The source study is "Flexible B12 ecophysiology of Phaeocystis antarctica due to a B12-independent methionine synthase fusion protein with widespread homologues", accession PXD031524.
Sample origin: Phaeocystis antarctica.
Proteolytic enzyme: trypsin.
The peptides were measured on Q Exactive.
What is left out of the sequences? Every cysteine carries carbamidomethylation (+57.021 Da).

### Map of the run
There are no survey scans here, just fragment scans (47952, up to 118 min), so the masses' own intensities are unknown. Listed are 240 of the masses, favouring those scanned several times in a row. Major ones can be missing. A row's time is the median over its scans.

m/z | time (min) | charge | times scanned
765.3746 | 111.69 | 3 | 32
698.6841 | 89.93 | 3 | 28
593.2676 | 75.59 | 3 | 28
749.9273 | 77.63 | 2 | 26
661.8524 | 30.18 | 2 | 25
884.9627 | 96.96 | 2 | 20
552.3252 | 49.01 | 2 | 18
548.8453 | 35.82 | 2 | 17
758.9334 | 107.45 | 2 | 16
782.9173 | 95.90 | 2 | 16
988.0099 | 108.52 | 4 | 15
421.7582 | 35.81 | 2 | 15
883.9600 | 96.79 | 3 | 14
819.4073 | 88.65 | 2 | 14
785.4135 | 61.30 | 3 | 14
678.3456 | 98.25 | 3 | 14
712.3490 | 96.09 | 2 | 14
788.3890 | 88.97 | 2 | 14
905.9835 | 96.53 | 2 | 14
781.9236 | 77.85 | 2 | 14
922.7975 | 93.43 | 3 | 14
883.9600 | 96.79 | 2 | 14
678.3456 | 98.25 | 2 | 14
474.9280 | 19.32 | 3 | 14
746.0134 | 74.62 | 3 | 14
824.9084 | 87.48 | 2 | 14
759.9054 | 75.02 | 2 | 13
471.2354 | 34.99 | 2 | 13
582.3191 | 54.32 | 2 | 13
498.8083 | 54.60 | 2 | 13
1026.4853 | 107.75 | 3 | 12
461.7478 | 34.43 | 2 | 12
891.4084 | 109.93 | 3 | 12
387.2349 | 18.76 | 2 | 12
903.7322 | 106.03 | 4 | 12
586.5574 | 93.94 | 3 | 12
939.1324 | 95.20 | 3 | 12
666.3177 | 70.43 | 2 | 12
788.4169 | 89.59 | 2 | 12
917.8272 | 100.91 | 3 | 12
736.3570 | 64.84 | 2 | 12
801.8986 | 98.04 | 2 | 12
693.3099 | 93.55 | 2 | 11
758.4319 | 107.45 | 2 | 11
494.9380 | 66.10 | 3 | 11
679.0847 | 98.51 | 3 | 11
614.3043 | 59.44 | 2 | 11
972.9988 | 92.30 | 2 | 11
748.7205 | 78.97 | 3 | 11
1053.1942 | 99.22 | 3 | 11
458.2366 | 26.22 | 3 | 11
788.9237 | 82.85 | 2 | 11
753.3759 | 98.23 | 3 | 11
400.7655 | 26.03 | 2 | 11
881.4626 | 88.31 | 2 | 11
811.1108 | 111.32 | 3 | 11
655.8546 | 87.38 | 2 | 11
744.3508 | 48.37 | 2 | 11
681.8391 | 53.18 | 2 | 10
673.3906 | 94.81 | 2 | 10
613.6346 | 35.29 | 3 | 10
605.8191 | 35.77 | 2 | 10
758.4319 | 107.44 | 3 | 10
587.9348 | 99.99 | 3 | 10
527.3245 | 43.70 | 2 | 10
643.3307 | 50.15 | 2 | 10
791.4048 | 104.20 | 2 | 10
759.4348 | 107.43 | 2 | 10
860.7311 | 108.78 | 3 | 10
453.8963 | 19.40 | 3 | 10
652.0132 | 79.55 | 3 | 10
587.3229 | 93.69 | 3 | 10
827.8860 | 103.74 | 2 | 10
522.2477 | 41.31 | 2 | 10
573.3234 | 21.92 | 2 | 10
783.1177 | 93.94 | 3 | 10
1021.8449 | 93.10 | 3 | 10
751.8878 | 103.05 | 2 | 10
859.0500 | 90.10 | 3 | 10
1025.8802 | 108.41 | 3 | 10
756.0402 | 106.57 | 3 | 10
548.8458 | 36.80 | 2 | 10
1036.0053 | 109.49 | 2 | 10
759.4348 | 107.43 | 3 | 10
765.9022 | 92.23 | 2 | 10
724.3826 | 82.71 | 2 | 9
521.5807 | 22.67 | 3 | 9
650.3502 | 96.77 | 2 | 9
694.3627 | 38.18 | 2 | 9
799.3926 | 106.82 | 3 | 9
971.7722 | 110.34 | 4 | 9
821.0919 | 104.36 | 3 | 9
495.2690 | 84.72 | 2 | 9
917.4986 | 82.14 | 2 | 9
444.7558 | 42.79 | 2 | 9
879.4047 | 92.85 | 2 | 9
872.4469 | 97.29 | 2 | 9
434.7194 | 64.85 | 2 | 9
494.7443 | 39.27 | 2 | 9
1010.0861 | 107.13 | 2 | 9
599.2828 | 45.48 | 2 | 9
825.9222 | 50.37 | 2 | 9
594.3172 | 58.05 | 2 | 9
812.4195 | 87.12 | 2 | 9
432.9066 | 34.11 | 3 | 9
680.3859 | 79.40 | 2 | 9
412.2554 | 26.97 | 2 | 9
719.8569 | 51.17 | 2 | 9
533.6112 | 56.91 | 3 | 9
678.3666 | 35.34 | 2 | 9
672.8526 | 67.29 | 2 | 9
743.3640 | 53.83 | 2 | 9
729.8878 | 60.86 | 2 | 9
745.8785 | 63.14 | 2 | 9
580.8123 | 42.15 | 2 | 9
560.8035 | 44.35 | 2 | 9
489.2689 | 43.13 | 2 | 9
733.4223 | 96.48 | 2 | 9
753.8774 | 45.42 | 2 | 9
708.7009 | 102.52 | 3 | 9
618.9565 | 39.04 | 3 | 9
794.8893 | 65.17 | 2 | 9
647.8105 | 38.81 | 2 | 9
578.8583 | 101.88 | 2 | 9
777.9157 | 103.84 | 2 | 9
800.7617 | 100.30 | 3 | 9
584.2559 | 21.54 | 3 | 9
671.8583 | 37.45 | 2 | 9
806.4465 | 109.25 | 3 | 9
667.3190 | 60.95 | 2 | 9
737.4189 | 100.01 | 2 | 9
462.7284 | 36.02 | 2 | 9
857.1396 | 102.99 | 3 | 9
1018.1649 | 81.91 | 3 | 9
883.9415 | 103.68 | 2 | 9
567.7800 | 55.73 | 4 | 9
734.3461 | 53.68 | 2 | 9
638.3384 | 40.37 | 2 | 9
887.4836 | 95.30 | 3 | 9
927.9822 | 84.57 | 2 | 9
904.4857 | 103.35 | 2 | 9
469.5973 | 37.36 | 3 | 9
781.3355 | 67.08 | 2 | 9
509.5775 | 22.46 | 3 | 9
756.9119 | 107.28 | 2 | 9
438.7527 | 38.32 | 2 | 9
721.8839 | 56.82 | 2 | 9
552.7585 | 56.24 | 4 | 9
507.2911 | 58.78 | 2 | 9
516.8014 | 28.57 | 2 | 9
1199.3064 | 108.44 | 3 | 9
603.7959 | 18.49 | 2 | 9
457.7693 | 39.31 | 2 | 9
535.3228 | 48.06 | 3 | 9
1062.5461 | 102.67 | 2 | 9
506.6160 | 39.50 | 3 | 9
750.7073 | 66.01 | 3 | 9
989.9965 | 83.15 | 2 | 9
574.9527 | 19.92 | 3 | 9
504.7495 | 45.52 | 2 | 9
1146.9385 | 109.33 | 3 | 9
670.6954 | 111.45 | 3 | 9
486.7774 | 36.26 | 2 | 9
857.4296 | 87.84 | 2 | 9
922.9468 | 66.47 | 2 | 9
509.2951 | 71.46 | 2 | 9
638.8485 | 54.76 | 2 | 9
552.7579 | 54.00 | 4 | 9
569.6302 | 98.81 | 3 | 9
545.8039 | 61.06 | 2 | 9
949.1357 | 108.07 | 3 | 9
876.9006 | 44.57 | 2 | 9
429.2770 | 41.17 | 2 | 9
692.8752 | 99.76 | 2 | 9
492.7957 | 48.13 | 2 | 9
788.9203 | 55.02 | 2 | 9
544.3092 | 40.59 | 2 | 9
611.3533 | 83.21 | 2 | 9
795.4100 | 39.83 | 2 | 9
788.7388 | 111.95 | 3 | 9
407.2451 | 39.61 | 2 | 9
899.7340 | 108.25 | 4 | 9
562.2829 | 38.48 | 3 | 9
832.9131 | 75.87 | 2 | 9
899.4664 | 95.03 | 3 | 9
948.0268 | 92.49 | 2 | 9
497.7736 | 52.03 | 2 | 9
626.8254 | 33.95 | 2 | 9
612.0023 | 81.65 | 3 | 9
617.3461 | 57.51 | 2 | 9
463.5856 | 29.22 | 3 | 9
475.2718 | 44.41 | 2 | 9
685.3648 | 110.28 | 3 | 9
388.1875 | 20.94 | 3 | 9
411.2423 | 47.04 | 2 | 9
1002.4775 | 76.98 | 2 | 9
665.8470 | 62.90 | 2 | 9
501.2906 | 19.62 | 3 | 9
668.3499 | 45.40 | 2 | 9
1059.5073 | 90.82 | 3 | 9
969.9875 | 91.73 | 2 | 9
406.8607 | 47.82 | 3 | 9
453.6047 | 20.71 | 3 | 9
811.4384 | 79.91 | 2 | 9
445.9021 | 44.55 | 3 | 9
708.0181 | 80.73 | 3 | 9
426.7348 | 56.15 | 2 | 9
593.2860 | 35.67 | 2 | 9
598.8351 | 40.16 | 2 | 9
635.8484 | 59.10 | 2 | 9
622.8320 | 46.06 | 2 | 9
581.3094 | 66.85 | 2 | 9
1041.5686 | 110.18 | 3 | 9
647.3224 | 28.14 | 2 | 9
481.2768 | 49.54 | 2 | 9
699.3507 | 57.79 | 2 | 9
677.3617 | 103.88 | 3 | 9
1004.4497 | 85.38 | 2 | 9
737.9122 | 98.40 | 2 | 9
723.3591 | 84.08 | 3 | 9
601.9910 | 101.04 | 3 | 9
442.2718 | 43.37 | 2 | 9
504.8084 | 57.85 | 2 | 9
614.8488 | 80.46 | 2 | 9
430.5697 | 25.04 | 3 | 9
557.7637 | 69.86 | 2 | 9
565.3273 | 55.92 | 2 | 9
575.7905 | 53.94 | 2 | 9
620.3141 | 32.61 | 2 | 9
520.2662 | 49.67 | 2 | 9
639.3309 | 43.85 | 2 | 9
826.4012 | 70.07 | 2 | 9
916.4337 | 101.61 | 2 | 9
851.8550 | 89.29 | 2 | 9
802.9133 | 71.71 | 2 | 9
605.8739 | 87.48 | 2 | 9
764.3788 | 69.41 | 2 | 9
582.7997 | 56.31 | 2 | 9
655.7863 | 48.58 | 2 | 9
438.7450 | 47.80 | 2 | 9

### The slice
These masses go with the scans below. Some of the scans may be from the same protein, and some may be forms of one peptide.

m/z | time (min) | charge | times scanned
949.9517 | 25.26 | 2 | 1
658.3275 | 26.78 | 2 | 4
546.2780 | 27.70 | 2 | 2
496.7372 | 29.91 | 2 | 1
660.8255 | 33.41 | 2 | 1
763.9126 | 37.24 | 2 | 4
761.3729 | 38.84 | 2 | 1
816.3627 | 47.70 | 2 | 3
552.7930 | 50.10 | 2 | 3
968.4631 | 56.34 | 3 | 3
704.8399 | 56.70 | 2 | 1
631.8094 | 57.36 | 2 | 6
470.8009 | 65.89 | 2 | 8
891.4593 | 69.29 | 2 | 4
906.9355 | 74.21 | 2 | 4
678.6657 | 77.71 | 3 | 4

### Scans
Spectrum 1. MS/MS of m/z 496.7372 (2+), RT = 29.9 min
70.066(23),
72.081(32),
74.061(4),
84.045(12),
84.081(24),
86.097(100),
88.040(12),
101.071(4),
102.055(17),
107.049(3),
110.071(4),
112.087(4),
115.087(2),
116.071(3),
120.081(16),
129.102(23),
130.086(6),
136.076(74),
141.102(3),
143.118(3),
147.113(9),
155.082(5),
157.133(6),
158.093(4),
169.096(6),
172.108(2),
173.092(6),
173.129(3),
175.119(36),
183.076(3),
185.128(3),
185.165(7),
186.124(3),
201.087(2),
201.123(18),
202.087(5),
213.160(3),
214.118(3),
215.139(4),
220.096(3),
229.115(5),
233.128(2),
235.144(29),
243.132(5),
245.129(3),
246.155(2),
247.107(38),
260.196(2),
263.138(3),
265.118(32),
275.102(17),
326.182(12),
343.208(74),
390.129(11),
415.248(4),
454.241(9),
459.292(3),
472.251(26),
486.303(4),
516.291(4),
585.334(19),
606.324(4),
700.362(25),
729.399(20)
Identified fragments: 175.119 -> y(1) +R, 246.155 -> y(2) +A, 343.208 -> y(3) +P, 472.251 -> y(4) +E, 585.334 -> y(5) +L, 700.362 -> y(6) +D, 158.093 -> y(1)-NH3, 326.182 -> y(3)-NH3, 454.241 -> y(4)-H2O, 275.102 -> b(2)-H2O, 390.129 -> b(3)-H2O, 102.055 -> a(1), 265.118 -> a(2), 141.102 -> internal-PA-CO, 169.096 -> internal-PA, 215.139 -> internal-LE-CO, 243.132 -> internal-LE, 70.066 -> imm. P, 84.045 -> imm. E-H2O, 86.097 -> imm. L/I, 88.040 -> imm. D, 112.087 -> imm. R-NH3, 136.076 -> imm. Y
Candidates:
  EYDLEPAR - almost certain

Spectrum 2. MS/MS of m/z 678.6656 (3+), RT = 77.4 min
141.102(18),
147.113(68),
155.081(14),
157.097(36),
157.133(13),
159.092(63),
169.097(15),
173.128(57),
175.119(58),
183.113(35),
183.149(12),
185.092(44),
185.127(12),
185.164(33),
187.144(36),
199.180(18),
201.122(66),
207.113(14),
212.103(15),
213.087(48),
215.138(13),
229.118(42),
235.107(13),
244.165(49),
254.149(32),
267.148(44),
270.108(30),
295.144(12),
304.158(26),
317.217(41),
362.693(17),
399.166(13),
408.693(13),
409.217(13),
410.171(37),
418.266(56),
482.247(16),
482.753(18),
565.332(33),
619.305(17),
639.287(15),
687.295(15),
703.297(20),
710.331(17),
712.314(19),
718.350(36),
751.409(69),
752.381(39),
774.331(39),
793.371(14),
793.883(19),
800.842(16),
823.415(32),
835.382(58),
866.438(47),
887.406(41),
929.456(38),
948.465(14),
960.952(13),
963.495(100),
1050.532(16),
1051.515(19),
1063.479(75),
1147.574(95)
Identified fragments: 147.113 -> y(1) +K, 317.217 -> y(3) +GI, 418.266 -> y(4) +T, 565.332 -> y(5) +F, 751.409 -> y(6) +W, 866.438 -> y(7) +D, 963.495 -> y(8) +P, 482.247 -> y(8)^2+, 1050.532 -> y(9) +S, 1147.574 -> y(10) +P, 960.952 -> y(17)^2+, 201.122 -> b(2) +IS, 408.693 -> b(7)^2+, 887.406 -> b(8) +A, 183.113 -> b(2)-H2O, 254.149 -> b(3)-H2O, 823.415 -> b(8)-CH4SO, 173.128 -> a(2), 244.165 -> a(3), 141.102 -> internal-AP-CO, 157.097 -> internal-PS-CO, 157.133 -> internal-AI-CO, 169.097 -> internal-AP, 185.092 -> internal-PS, 185.127 -> internal-AI, 213.087 -> internal-PD, 399.166 -> internal-PDW, 409.217 -> internal-SAIH, 159.092 -> imm. W, 482.753 -> y(8)^2+ isotope
Candidates:
  ISAIHM(+15.99)M(+15.99)APSPDWFTGIK - almost certain

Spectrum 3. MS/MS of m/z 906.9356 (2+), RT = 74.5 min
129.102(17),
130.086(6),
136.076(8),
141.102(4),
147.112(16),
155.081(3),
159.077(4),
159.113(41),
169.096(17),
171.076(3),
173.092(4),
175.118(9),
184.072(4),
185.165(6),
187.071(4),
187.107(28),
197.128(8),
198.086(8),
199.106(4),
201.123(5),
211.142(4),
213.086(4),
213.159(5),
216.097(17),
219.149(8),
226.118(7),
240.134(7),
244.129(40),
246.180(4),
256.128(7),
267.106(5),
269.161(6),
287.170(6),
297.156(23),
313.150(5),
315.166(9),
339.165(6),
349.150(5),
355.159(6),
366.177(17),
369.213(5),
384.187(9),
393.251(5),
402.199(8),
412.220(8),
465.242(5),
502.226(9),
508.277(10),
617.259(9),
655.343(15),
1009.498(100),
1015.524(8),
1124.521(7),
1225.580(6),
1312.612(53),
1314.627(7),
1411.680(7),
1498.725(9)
Identified fragments: 147.112 -> y(1) +K, 246.180 -> y(2) +V, 393.251 -> y(3) +F, 508.277 -> y(4) +D, 655.343 -> y(5) +F, 1009.498 -> y(9), 1124.521 -> y(10) +D, 1225.580 -> y(11) +T, 1312.612 -> y(12) +S, 1411.680 -> y(13) +V, 1498.725 -> y(14) +S, 187.107 -> b(2) +SV, 244.129 -> b(3) +G, 315.166 -> b(4) +A, 402.199 -> b(5) +S, 129.102 -> y(1)-H2O, 130.086 -> y(1)-NH3, 169.096 -> b(2)-H2O, 226.118 -> b(3)-H2O, 297.156 -> b(4)-H2O, 384.187 -> b(5)-H2O, 159.113 -> a(2), 287.170 -> a(4), 159.077 -> internal-AS, 187.071 -> internal-GE, 198.086 -> internal-GAS-H2O, 213.086 -> internal-DP, 216.097 -> internal-GAS, 355.159 -> internal-PAGE, 502.226 -> internal-PAGEF, 617.259 -> internal-PAGEFD
Candidates:
  SVGASVSTDPAGEFDFVK - almost certain

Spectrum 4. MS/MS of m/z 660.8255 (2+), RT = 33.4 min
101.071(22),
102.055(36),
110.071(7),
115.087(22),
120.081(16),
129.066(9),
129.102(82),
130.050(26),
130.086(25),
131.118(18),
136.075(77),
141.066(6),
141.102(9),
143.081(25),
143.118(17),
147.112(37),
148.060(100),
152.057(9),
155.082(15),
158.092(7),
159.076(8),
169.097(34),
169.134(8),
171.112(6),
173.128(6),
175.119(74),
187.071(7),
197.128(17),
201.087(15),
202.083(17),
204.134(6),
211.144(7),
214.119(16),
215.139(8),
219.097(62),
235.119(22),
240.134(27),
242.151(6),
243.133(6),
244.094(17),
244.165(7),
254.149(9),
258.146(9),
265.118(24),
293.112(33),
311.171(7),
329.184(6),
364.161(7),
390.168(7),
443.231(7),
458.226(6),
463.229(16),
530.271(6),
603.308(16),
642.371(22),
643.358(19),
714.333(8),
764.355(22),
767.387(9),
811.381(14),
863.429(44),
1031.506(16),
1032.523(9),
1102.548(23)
Identified fragments: 148.060 -> y(1) +E, 219.097 -> y(2) +A, 458.226 -> y(5) +PAA, 159.076 -> b(2) +AS, 764.355 -> b(7), 863.429 -> b(8) +V, 1031.506 -> b(10) +PA, 1102.548 -> b(11) +A, 130.050 -> y(1)-H2O, 201.087 -> y(2)-H2O, 141.066 -> b(2)-H2O, 254.149 -> b(3)-H2O, 244.165 -> a(3), 214.119 -> internal-AAA, 240.134 -> internal-PAA, 311.171 -> internal-PAAA, 364.161 -> internal-EPH, 463.229 -> internal-PHEV, 102.055 -> imm. E, 110.071 -> imm. H
Candidates:
  ASLEPHEVPAAAE - highly likely

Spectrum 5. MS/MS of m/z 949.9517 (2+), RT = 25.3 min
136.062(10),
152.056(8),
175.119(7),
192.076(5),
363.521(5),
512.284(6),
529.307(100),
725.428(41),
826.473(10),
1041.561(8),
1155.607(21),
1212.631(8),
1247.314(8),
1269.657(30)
Identified fragments: 175.119 -> y(1) +R, 529.307 -> y(5), 725.428 -> y(7) +PV, 826.473 -> y(8) +T, 1041.561 -> y(11) +GGT, 1155.607 -> y(13) +GG, 1212.631 -> y(14) +G, 1269.657 -> y(15) +G, 512.284 -> y(5)-NH3
Candidates:
  AANGSGGDGGGGGGTTPVPGTVR - highly likely

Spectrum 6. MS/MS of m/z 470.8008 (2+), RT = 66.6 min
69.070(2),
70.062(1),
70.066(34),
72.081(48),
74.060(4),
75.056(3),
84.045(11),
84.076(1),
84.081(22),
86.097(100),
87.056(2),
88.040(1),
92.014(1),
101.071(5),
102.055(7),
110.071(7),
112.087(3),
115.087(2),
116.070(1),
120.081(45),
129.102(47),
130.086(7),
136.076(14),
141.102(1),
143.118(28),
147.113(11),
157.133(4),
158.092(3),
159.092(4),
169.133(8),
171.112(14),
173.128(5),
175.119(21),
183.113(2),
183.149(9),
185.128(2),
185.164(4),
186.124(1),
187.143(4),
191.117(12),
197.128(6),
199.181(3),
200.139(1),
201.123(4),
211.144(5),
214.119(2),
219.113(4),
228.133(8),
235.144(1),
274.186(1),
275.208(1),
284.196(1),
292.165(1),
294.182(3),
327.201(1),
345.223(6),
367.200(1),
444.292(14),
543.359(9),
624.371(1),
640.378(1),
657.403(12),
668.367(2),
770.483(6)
Identified fragments: 175.119 -> y(1) +R, 274.186 -> y(2) +V, 345.223 -> y(3) +A, 444.292 -> y(4) +V, 543.359 -> y(5) +V, 657.403 -> y(6) +N, 770.483 -> y(7) +L, 171.112 -> b(2) +GI, 284.196 -> b(3) +L, 158.092 -> y(1)-NH3, 640.378 -> y(6)-NH3, 143.118 -> a(2), 186.124 -> internal-NV-CO, 200.139 -> internal-LN-CO, 214.119 -> internal-NV, 228.133 -> internal-LN, 327.201 -> internal-LNV, 72.081 -> imm. V, 86.097 -> imm. L/I, 87.056 -> imm. N, 112.087 -> imm. R-NH3
Candidates:
  GILNVVAVR - almost certain

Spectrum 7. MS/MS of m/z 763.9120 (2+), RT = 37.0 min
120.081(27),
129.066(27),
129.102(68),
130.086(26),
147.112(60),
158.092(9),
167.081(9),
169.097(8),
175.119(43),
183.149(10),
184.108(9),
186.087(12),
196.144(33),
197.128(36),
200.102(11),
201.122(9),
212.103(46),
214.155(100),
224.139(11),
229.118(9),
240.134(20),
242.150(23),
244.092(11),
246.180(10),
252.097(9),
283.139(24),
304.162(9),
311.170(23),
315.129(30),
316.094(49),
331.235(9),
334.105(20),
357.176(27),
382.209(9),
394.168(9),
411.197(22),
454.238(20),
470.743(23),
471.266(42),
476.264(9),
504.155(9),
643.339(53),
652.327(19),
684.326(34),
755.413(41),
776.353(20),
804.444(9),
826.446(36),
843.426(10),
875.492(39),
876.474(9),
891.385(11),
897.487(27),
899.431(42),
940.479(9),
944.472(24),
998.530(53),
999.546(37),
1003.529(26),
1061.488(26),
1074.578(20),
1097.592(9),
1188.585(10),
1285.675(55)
Identified fragments: 147.112 -> y(1) +K, 246.180 -> y(2) +V, 476.264 -> y(4) +ET, 804.444 -> y(7) +NTI, 1003.529 -> y(9) +QA, 1074.578 -> y(10) +A, 1285.675 -> y(12) +PN, 643.339 -> y(12)^2+, 242.150 -> b(2) +QI, 129.102 -> y(1)-H2O, 130.086 -> y(1)-NH3, 224.139 -> b(2)-H2O, 214.155 -> a(2), 283.139 -> internal-PNA, 411.197 -> internal-PNAQ
Candidates:
  QIPNAQANTIETVK - almost certain

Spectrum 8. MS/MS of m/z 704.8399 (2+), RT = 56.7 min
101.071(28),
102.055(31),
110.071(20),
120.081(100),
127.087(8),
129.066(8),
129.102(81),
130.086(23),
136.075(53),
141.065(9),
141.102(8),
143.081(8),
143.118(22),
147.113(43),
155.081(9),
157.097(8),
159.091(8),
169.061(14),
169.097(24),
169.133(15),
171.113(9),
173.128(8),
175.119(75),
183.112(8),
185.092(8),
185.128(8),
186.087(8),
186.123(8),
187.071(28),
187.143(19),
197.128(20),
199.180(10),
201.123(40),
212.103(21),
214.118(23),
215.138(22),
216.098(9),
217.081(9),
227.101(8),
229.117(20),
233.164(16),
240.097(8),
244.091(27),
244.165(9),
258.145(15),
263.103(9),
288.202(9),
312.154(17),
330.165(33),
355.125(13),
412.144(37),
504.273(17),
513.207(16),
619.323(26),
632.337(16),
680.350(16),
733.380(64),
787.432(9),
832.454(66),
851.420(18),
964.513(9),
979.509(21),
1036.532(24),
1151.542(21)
Identified fragments: 175.119 -> y(1) +R, 504.273 -> y(4) +TLD, 632.337 -> y(5) +Q, 733.380 -> y(6) +T, 832.454 -> y(7) +V, 979.509 -> y(8) +F, 1036.532 -> y(9) +G, 187.071 -> b(2) +EG, 169.061 -> b(2)-H2O, 240.097 -> b(3)-H2O, 355.125 -> b(4)-H2O, 412.144 -> b(5)-H2O, 102.055 -> a(1), 244.091 -> internal-GAD, 312.154 -> internal-TLD-H2O, 330.165 -> internal-TLD, 101.071 -> imm. Q, 120.081 -> imm. F
Candidates:
  EGADGFVTQTLDR - almost certain

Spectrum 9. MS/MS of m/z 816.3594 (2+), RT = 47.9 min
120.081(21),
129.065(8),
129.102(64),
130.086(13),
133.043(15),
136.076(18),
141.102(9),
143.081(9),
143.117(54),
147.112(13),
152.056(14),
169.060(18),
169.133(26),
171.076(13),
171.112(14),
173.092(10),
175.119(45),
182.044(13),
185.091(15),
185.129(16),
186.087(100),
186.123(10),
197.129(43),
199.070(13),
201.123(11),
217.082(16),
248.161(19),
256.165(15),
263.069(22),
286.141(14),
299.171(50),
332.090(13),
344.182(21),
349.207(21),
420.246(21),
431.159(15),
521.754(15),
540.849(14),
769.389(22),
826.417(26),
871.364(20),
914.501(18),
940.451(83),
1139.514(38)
Identified fragments: 147.112 -> y(1) +K, 248.161 -> y(2) +T, 349.207 -> y(3) +T, 420.246 -> y(4) +A, 769.389 -> y(6) +YW, 826.417 -> y(7) +G, 940.451 -> y(8) +N, 171.112 -> b(2) +AV, 286.141 -> b(3) +D, 129.102 -> y(1)-H2O, 130.086 -> y(1)-NH3, 143.117 -> a(2), 133.043 -> imm. C(cam), 136.076 -> imm. Y
Candidates:
  AVDM(+15.99)CVNGYWATTK - highly likely

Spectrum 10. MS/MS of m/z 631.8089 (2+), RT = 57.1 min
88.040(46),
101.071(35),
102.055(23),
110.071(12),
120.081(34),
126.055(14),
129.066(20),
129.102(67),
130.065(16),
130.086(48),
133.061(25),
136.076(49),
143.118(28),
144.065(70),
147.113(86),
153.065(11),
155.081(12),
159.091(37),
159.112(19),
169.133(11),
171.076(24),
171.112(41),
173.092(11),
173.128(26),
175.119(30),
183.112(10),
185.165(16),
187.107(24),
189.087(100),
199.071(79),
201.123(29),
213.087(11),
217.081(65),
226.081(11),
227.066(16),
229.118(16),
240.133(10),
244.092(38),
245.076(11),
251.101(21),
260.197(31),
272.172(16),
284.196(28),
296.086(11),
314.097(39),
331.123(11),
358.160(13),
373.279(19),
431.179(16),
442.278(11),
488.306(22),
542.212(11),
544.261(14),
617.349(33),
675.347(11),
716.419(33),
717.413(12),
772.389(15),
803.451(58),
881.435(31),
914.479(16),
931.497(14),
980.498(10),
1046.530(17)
Identified fragments: 147.113 -> y(1) +K, 260.197 -> y(2) +I, 373.279 -> y(3) +L, 488.306 -> y(4) +D, 617.349 -> y(5) +E, 716.419 -> y(6) +V, 803.451 -> y(7) +S, 1046.530 -> y(9) +DQ, 217.081 -> b(2) +DT, 129.102 -> y(1)-H2O, 130.086 -> y(1)-NH3, 914.479 -> y(8)-NH3, 199.071 -> b(2)-H2O, 314.097 -> b(3)-H2O, 88.040 -> a(1), 189.087 -> a(2), 159.112 -> internal-SV-CO, 187.107 -> internal-SV, 201.123 -> internal-VE-CO, 227.066 -> internal-ED-H2O, 229.118 -> internal-VE, 244.092 -> internal-DQ, 245.076 -> internal-ED, 331.123 -> internal-DQS, 358.160 -> internal-EDL, 431.179 -> internal-SVED, 101.071 -> imm. Q, 102.055 -> imm. E
Candidates:
  DTDQSVEDLIK - almost certain

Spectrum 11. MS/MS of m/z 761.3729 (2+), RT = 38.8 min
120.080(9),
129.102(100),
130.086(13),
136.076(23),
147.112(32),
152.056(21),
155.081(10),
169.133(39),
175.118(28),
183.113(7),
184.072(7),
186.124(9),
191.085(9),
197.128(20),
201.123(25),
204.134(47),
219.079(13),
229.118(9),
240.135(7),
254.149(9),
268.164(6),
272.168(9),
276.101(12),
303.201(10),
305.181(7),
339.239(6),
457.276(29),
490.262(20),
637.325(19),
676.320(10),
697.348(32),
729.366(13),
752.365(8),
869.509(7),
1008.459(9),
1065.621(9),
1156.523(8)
Identified fragments: 147.112 -> y(1) +K, 204.134 -> y(2) +G, 305.181 -> y(3) +T, 490.262 -> y(6) +GGA, 637.325 -> y(7) +F, 752.365 -> y(8) +D, 1008.459 -> y(10) +QQ, 676.320 -> y(13)^2+ +PVM(+15.99), 268.164 -> b(3) +LGP, 129.102 -> y(1)-H2O, 130.086 -> y(1)-NH3, 186.124 -> y(2)-H2O, 729.366 -> p-CH4SO^2+, 254.149 -> internal-GPV, 120.080 -> imm. F
Candidates:
  LGPVM(+15.99)QQDFGGATGK - almost certain

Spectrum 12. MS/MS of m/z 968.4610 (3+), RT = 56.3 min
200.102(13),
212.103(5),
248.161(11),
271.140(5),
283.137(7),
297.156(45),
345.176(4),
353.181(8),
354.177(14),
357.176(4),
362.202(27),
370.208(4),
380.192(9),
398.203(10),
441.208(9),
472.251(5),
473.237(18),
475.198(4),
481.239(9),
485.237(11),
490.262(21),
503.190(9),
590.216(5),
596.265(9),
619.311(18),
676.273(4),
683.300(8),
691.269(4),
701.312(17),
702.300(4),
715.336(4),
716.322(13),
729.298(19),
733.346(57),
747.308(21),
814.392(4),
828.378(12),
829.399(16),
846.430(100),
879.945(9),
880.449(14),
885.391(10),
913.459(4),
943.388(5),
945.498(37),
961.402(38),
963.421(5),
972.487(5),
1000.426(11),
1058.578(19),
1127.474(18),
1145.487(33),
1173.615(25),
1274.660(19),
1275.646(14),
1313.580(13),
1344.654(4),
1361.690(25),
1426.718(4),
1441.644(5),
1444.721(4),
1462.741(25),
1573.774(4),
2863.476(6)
Identified fragments: 248.161 -> y(2) +TK, 362.202 -> y(3) +N, 490.262 -> y(4) +Q, 619.311 -> y(5) +E, 733.346 -> y(6) +N, 846.430 -> y(7) +L, 945.498 -> y(8) +V, 1058.578 -> y(9) +L, 1173.615 -> y(10) +D, 1274.660 -> y(11) +T, 1361.690 -> y(12) +S, 1462.741 -> y(13) +T, 879.945 -> y(16)^2+ +PAQ, 200.102 -> b(3) +AGA, 271.140 -> b(4) +A, 676.273 -> b(8), 747.308 -> b(9) +A, 961.402 -> b(11) +VD, 1145.487 -> b(13) +PS, 1313.580 -> b(15) +PA, 1441.644 -> b(16) +Q, 345.176 -> y(3)-NH3, 472.251 -> y(4)-H2O, 473.237 -> y(4)-NH3, 715.336 -> y(6)-H2O, 716.322 -> y(6)-NH3, 829.399 -> y(7)-NH3, 1344.654 -> y(12)-NH3, 1444.721 -> y(13)-H2O, 1573.774 -> y(14)-NH3, 354.177 -> b(5)-H2O, 441.208 -> b(6)-H2O, 729.298 -> b(9)-H2O, 943.388 -> b(11)-H2O, 1127.474 -> b(13)-H2O, 297.156 -> internal-PAQ, 353.181 -> internal-PSPA, 357.176 -> internal-LNE, 398.203 -> internal-PAQT, 481.239 -> internal-PSPAQ, 485.237 -> internal-LNEQ, 880.449 -> y(16)^2+ isotope
Candidates:
  AGAATSCGAVDPSPAQTSTDLVLNEQNTK - almost certain

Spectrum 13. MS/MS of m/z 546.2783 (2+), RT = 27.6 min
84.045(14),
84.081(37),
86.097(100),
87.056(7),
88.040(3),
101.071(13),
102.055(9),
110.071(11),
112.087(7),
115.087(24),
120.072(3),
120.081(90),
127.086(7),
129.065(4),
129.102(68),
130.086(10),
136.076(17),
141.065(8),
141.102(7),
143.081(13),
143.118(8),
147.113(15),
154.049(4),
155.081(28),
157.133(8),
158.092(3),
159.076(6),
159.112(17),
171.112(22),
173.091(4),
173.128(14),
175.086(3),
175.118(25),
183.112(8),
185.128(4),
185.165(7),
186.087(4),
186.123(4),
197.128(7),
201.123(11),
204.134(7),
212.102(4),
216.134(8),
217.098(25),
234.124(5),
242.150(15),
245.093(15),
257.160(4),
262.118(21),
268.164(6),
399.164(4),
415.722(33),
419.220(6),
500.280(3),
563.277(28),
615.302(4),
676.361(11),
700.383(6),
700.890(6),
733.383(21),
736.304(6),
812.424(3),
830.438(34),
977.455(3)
Identified fragments: 147.113 -> y(1) +K, 204.134 -> y(2) +G, 419.220 -> y(5) +GGT, 563.277 -> y(7) +GS, 676.361 -> y(8) +L, 733.383 -> y(9) +G, 830.438 -> y(10) +P, 415.722 -> y(10)^2+, 262.118 -> b(2) +FN, 129.102 -> y(1)-H2O, 130.086 -> y(1)-NH3, 186.123 -> y(2)-H2O, 812.424 -> y(10)-H2O, 245.093 -> b(2)-NH3, 399.164 -> b(4)-NH3, 234.124 -> a(2), 127.086 -> internal-PG-CO, 141.065 -> internal-GT-H2O, 143.118 -> internal-GL-CO, 155.081 -> internal-PG, 159.076 -> internal-GT, 171.112 -> internal-GL, 212.102 -> internal-NP, 268.164 -> internal-PGL, 84.081 -> imm. K-NH3, 86.097 -> imm. L/I, 87.056 -> imm. N, 120.081 -> imm. F
Candidates:
  FNPGLGSGGTGK - almost certain

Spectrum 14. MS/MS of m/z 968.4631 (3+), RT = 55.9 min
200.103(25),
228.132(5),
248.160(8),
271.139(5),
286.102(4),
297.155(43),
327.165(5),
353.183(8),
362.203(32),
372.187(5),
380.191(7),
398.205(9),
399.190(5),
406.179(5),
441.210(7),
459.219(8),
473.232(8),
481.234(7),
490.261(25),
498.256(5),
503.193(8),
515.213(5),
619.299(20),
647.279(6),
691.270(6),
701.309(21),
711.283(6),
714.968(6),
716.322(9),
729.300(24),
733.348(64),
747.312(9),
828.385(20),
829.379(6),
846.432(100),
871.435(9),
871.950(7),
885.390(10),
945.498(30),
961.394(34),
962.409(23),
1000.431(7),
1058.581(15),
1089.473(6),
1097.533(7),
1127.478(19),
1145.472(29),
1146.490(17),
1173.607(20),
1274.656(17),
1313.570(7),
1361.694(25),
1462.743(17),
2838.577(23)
The same precursor as scan 12 and at about the same time. The peaks in common include that scan's y(6), y(7), y(8), y(9), y(10), y(11), y(12) and y(13).
Identified fragments: 248.160 -> y(2) +TK, 362.203 -> y(3) +N, 490.261 -> y(4) +Q, 619.299 -> y(5) +E, 733.348 -> y(6) +N, 846.432 -> y(7) +L, 945.498 -> y(8) +V, 1058.581 -> y(9) +L, 1173.607 -> y(10) +D, 1274.656 -> y(11) +T, 1361.694 -> y(12) +S, 1462.743 -> y(13) +T, 200.103 -> b(3) +AGA, 271.139 -> b(4) +A, 372.187 -> b(5) +T, 459.219 -> b(6) +S, 747.312 -> b(9) +CGA, 961.394 -> b(11) +VD, 1313.570 -> b(15), 473.232 -> y(4)-NH3, 716.322 -> y(6)-NH3, 871.435 -> y(16)-NH3^2+, 441.210 -> b(6)-H2O, 729.300 -> b(9)-H2O, 1127.478 -> b(13)-H2O, 228.132 -> internal-LN, 297.155 -> internal-PAQ, 353.183 -> internal-PSPA, 398.205 -> internal-PAQT, 399.190 -> internal-VDPS
Candidates:
  AGAATSCGAVDPSPAQTSTDLVLNEQNTK - almost certain

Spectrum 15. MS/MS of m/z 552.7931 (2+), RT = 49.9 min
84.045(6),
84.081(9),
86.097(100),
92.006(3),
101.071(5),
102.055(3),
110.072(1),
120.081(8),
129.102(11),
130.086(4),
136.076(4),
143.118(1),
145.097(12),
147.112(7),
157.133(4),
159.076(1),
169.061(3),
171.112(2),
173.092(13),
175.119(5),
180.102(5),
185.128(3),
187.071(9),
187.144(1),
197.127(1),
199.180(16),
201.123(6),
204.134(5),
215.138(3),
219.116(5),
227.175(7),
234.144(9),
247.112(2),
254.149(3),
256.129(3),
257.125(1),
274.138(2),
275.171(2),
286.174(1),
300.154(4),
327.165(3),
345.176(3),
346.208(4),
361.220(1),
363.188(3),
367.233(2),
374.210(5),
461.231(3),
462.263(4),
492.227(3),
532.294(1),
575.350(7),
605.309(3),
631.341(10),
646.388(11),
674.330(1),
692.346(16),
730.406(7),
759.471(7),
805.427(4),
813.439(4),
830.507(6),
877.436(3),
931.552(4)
Identified fragments: 147.112 -> y(1) +K, 234.144 -> y(2) +S, 363.188 -> y(3) +E, 492.227 -> y(4) +E, 605.309 -> y(5) +L, 692.346 -> y(6) +S, 805.427 -> y(7) +I, 187.071 -> b(2) +EG, 300.154 -> b(3) +L, 129.102 -> y(1)-H2O, 130.086 -> y(1)-NH3, 345.176 -> y(3)-H2O, 674.330 -> y(6)-H2O, 169.061 -> b(2)-H2O, 102.055 -> a(1), 159.076 -> a(2), 143.118 -> internal-GL-CO, 171.112 -> internal-GL, 199.180 -> internal-LI-CO, 201.123 -> internal-IS, 227.175 -> internal-LI, 84.045 -> imm. E-H2O, 84.081 -> imm. K-NH3, 86.097 -> imm. L/I
Candidates:
  EGLISLEESK - almost certain

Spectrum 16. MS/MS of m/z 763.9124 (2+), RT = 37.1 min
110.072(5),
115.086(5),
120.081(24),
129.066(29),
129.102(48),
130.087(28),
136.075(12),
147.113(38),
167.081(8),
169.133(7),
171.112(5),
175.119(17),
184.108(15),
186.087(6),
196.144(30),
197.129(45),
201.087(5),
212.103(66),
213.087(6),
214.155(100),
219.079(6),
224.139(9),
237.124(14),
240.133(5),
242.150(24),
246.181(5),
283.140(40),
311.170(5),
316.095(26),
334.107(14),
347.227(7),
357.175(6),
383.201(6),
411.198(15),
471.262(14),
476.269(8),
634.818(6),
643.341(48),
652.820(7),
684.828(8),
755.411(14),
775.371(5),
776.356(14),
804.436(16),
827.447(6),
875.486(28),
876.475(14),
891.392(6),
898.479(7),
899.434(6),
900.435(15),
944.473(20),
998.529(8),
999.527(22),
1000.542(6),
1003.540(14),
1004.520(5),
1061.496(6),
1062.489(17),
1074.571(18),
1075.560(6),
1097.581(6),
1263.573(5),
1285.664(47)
The same precursor as scan 7 and at about the same time. Shared peaks include that scan's y(1), y(2), y(4), y(7), y(9), y(10), y(12) and y(12)^2+.
Identified fragments: 147.113 -> y(1) +K, 246.181 -> y(2) +V, 347.227 -> y(3) +T, 476.269 -> y(4) +E, 804.436 -> y(7) +NTI, 875.486 -> y(8) +A, 1003.540 -> y(9) +Q, 1074.571 -> y(10) +A, 1285.664 -> y(12) +PN, 643.341 -> y(12)^2+, 242.150 -> b(2) +QI, 129.102 -> y(1)-H2O, 130.087 -> y(1)-NH3, 634.818 -> y(12)-NH3^2+, 224.139 -> b(2)-H2O, 214.155 -> a(2), 755.411 -> p-NH3^2+, 283.140 -> internal-PNA, 411.198 -> internal-PNAQ
Candidates:
  QIPNAQANTIETVK - almost certain

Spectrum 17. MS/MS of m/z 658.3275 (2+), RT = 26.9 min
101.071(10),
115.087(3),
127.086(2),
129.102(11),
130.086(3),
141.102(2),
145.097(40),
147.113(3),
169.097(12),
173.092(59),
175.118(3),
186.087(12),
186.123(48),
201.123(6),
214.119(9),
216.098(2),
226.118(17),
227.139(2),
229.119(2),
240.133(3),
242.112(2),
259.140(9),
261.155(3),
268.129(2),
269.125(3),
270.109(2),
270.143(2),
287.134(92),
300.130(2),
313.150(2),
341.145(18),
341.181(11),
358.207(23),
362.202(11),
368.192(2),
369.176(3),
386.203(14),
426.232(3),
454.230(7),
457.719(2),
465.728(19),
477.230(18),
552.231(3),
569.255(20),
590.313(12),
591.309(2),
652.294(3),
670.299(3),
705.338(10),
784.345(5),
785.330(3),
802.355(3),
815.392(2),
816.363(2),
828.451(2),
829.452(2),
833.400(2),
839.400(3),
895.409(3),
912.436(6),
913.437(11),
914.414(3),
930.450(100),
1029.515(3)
Identified fragments: 147.113 -> y(1) +K, 261.155 -> y(2) +N, 362.202 -> y(3) +T, 477.230 -> y(4) +D, 590.313 -> y(5) +L, 705.338 -> y(6) +D, 833.400 -> y(7) +Q, 930.450 -> y(8) +P, 465.728 -> y(8)^2+, 1029.515 -> y(9) +V, 173.092 -> b(2) +TA, 287.134 -> b(3) +N, 386.203 -> b(4) +V, 129.102 -> y(1)-H2O, 130.086 -> y(1)-NH3, 815.392 -> y(7)-H2O, 912.436 -> y(8)-H2O, 269.125 -> b(3)-H2O, 270.109 -> b(3)-NH3, 368.192 -> b(4)-H2O, 369.176 -> b(4)-NH3, 145.097 -> a(2), 259.140 -> a(3), 358.207 -> a(4), 186.087 -> internal-AN, 186.123 -> internal-NV-CO, 201.123 -> internal-DL-CO, 214.119 -> internal-NV, 216.098 -> internal-TN, 226.118 -> internal-PQ, 229.119 -> internal-DL, 341.145 -> internal-PQD, 454.230 -> internal-PQDL, 569.255 -> internal-PQDLD, 670.299 -> internal-PQDLDT, 101.071 -> imm. Q
Candidates:
  TANVPQDLDTNK - almost certain

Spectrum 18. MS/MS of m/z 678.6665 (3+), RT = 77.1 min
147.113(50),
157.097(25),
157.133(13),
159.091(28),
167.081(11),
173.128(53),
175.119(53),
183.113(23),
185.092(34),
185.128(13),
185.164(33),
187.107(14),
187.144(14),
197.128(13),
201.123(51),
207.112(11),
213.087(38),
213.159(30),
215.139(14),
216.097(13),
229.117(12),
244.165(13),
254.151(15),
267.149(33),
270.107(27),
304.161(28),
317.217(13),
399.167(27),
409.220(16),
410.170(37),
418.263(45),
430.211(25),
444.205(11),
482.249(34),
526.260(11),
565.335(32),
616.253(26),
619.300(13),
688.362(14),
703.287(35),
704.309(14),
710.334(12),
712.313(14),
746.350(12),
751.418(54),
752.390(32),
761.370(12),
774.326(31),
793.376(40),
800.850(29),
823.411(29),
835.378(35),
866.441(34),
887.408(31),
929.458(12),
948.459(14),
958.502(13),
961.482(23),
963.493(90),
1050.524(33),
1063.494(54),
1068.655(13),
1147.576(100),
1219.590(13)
The same precursor as scan 2 and at about the same time. Shared peaks include that scan's y(4), y(5), y(6), y(7), y(8), y(8)^2+, y(9) and y(10).
Identified fragments: 147.113 -> y(1) +K, 317.217 -> y(3) +GI, 418.263 -> y(4) +T, 565.335 -> y(5) +F, 751.418 -> y(6) +W, 866.441 -> y(7) +D, 963.493 -> y(8) +P, 482.249 -> y(8)^2+, 1050.524 -> y(9) +S, 1147.576 -> y(10) +P, 201.123 -> b(2) +IS, 887.408 -> b(8), 444.205 -> b(8)^2+, 183.113 -> b(2)-H2O, 254.151 -> b(3)-H2O, 823.411 -> b(8)-CH4SO, 173.128 -> a(2), 244.165 -> a(3), 157.097 -> internal-PS-CO, 157.133 -> internal-AI-CO, 167.081 -> internal-PS-H2O, 185.092 -> internal-PS, 185.128 -> internal-AI, 213.087 -> internal-PD, 399.167 -> internal-PDW, 409.220 -> internal-SAIH, 159.091 -> imm. W
Candidates:
  ISAIHM(+15.99)M(+15.99)APSPDWFTGIK - almost certain

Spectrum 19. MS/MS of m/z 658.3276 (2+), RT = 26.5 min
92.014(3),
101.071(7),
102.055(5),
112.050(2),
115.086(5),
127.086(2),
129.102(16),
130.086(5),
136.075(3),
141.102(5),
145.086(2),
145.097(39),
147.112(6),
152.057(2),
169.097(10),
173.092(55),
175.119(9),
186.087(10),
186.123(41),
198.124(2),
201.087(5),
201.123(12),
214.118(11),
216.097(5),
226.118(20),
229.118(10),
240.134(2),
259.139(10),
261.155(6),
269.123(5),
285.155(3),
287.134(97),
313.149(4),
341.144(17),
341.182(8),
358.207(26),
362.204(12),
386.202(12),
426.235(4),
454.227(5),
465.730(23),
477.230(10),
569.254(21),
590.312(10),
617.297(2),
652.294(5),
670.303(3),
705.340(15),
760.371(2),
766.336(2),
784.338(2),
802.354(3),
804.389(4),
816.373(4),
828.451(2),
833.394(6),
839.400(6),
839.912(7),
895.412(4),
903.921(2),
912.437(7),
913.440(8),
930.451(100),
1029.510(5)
The same precursor as scan 17 and at about the same time. Recurring here: that scan's y(3), y(4), y(5), y(6), y(7), y(8), y(8)^2+ and y(9).
Identified fragments: 147.112 -> y(1) +K, 261.155 -> y(2) +N, 362.204 -> y(3) +T, 477.230 -> y(4) +D, 590.312 -> y(5) +L, 705.340 -> y(6) +D, 833.394 -> y(7) +Q, 930.451 -> y(8) +P, 465.730 -> y(8)^2+, 1029.510 -> y(9) +V, 173.092 -> b(2) +TA, 287.134 -> b(3) +N, 386.202 -> b(4) +V, 129.102 -> y(1)-H2O, 130.086 -> y(1)-NH3, 816.373 -> y(7)-NH3, 912.437 -> y(8)-H2O, 269.123 -> b(3)-H2O, 145.097 -> a(2), 259.139 -> a(3), 358.207 -> a(4), 186.087 -> internal-AN, 186.123 -> internal-NV-CO, 198.124 -> internal-PQ-CO, 201.123 -> internal-DL-CO, 214.118 -> internal-NV, 216.097 -> internal-TN, 226.118 -> internal-PQ, 229.118 -> internal-DL, 285.155 -> internal-ANV, 341.144 -> internal-PQD, 454.227 -> internal-PQDL, 569.254 -> internal-PQDLD, 670.303 -> internal-PQDLDT, 101.071 -> imm. Q
Candidates:
  TANVPQDLDTNK - almost certain

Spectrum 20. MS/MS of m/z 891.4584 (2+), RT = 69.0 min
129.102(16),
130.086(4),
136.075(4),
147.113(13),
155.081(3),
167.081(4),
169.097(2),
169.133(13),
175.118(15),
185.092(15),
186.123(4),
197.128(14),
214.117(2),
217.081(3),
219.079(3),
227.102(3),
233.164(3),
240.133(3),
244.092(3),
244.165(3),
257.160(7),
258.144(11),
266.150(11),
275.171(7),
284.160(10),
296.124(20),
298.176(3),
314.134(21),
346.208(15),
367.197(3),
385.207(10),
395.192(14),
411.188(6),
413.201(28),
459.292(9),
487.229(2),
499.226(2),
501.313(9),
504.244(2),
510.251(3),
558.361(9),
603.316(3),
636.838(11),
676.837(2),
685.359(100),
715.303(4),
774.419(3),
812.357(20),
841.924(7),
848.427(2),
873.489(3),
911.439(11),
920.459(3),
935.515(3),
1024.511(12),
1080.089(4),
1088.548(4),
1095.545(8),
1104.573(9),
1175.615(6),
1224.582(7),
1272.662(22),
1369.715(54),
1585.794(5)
Identified fragments: 147.113 -> y(1) +K, 275.171 -> y(2) +Q, 346.208 -> y(3) +A, 459.292 -> y(4) +L, 558.361 -> y(5) +V, 1104.573 -> y(10), 1175.615 -> y(11) +A, 1272.662 -> y(12) +P, 636.838 -> y(12)^2+, 1369.715 -> y(13) +P, 685.359 -> y(13)^2+, 1585.794 -> y(15) +SE, 841.924 -> y(16)^2+ +P, 197.128 -> b(2) +VP, 284.160 -> b(3) +S, 413.201 -> b(4) +E, 510.251 -> b(5) +P, 129.102 -> y(1)-H2O, 130.086 -> y(1)-NH3, 257.160 -> y(2)-H2O, 258.144 -> y(2)-NH3, 266.150 -> b(3)-H2O, 395.192 -> b(4)-H2O, 169.133 -> a(2), 385.207 -> a(4), 167.081 -> internal-PS-H2O, 169.097 -> internal-PA, 185.092 -> internal-PS, 217.081 -> internal-SE, 227.102 -> internal-EP, 296.124 -> internal-PSE-H2O, 314.134 -> internal-PSE, 411.188 -> internal-PSEP
Candidates:
  VPSEPPAGCLTDVLAQK - almost certain

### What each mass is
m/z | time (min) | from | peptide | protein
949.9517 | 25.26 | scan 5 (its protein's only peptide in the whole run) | AANGSGGDGGGGGGTTPVPGTVR | CASTOR ACT domain-containing protein (A0A7S0HAN4) (rests on one peptide)
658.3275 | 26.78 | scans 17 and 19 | TANVPQDLDTNK | Spondin domain-containing protein (A0A7S0F174)
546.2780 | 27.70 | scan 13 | FNPGLGSGGTGK | Orn/DAP/Arg decarboxylase 2 N-terminal domain-containing protein (A0A7S0HMQ3)
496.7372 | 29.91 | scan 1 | EYDLEPAR | Orn/DAP/Arg decarboxylase 2 N-terminal domain-containing protein (A0A7S0HMQ3)
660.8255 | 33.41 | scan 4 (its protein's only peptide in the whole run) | ASLEPHEVPAAAE | Threonyl-tRNA synthetase (A0A7S0HID3) (rests on one peptide)
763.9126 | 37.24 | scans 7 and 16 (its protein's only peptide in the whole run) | QIPNAQANTIETVK | FAD dependent oxidoreductase domain-containing protein (A0A7S0NGS5) (rests on one peptide)
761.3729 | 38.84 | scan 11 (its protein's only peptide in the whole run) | LGPVM(+15.99)QQDFGGATGK | Micro-fibrillar-associated protein 1 C-terminal domain-containing protein (A0A7S0HB91) (rests on one peptide)
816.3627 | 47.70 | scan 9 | AVDM(+15.99)CVNGYWATTK | Spondin domain-containing protein (A0A7S0F174)
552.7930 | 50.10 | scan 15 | EGLISLEESK | groEL
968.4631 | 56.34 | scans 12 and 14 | AGAATSCGAVDPSPAQTSTDLVLNEQNTK | Spondin domain-containing protein (A0A7S0F174)
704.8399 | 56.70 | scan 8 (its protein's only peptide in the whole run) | EGADGFVTQTLDR | 2-C-methyl-D-erythritol 4-phosphate cytidylyltransferase, chloroplastic (A0A7S0EBA3) (rests on one peptide)
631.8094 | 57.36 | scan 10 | DTDQSVEDLIK | Elongation factor Ts (A0A7S0EL87)
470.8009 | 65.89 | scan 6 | GILNVVAVR | groEL
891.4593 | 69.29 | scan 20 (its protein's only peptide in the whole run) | VPSEPPAGCLTDVLAQK | Uncharacterized protein (A0A7S0HMM6) (rests on one peptide)
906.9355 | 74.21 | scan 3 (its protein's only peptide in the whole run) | SVGASVSTDPAGEFDFVK | FDF domain-containing protein (A0A7S0H7V1) (rests on one peptide)
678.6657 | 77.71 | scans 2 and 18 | ISAIHM(+15.99)M(+15.99)APSPDWFTGIK | Spondin domain-containing protein (A0A7S0F174)

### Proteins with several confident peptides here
- Scans 1 and 13: 2 peptides of Orn/DAP/Arg decarboxylase 2 N-terminal domain-containing protein (PANT1444_LOCUS11595, A0A7S0HMQ3). These scans cover residues 173-184 and 210-217 of its 235 residues.
- Scans 2, 9, 12, 14, 17, 18 and 19: 4 peptides of Spondin domain-containing protein (PANT1444_LOCUS14407, A0A7S0F174). These scans cover residues 140-200 and 219-230 of its 275 residues.
- Scans 6 and 15: 2 peptides of Chaperonin GroEL (groEL, G9FI54). These scans cover residues 172-181 and 270-278 of its 530 residues.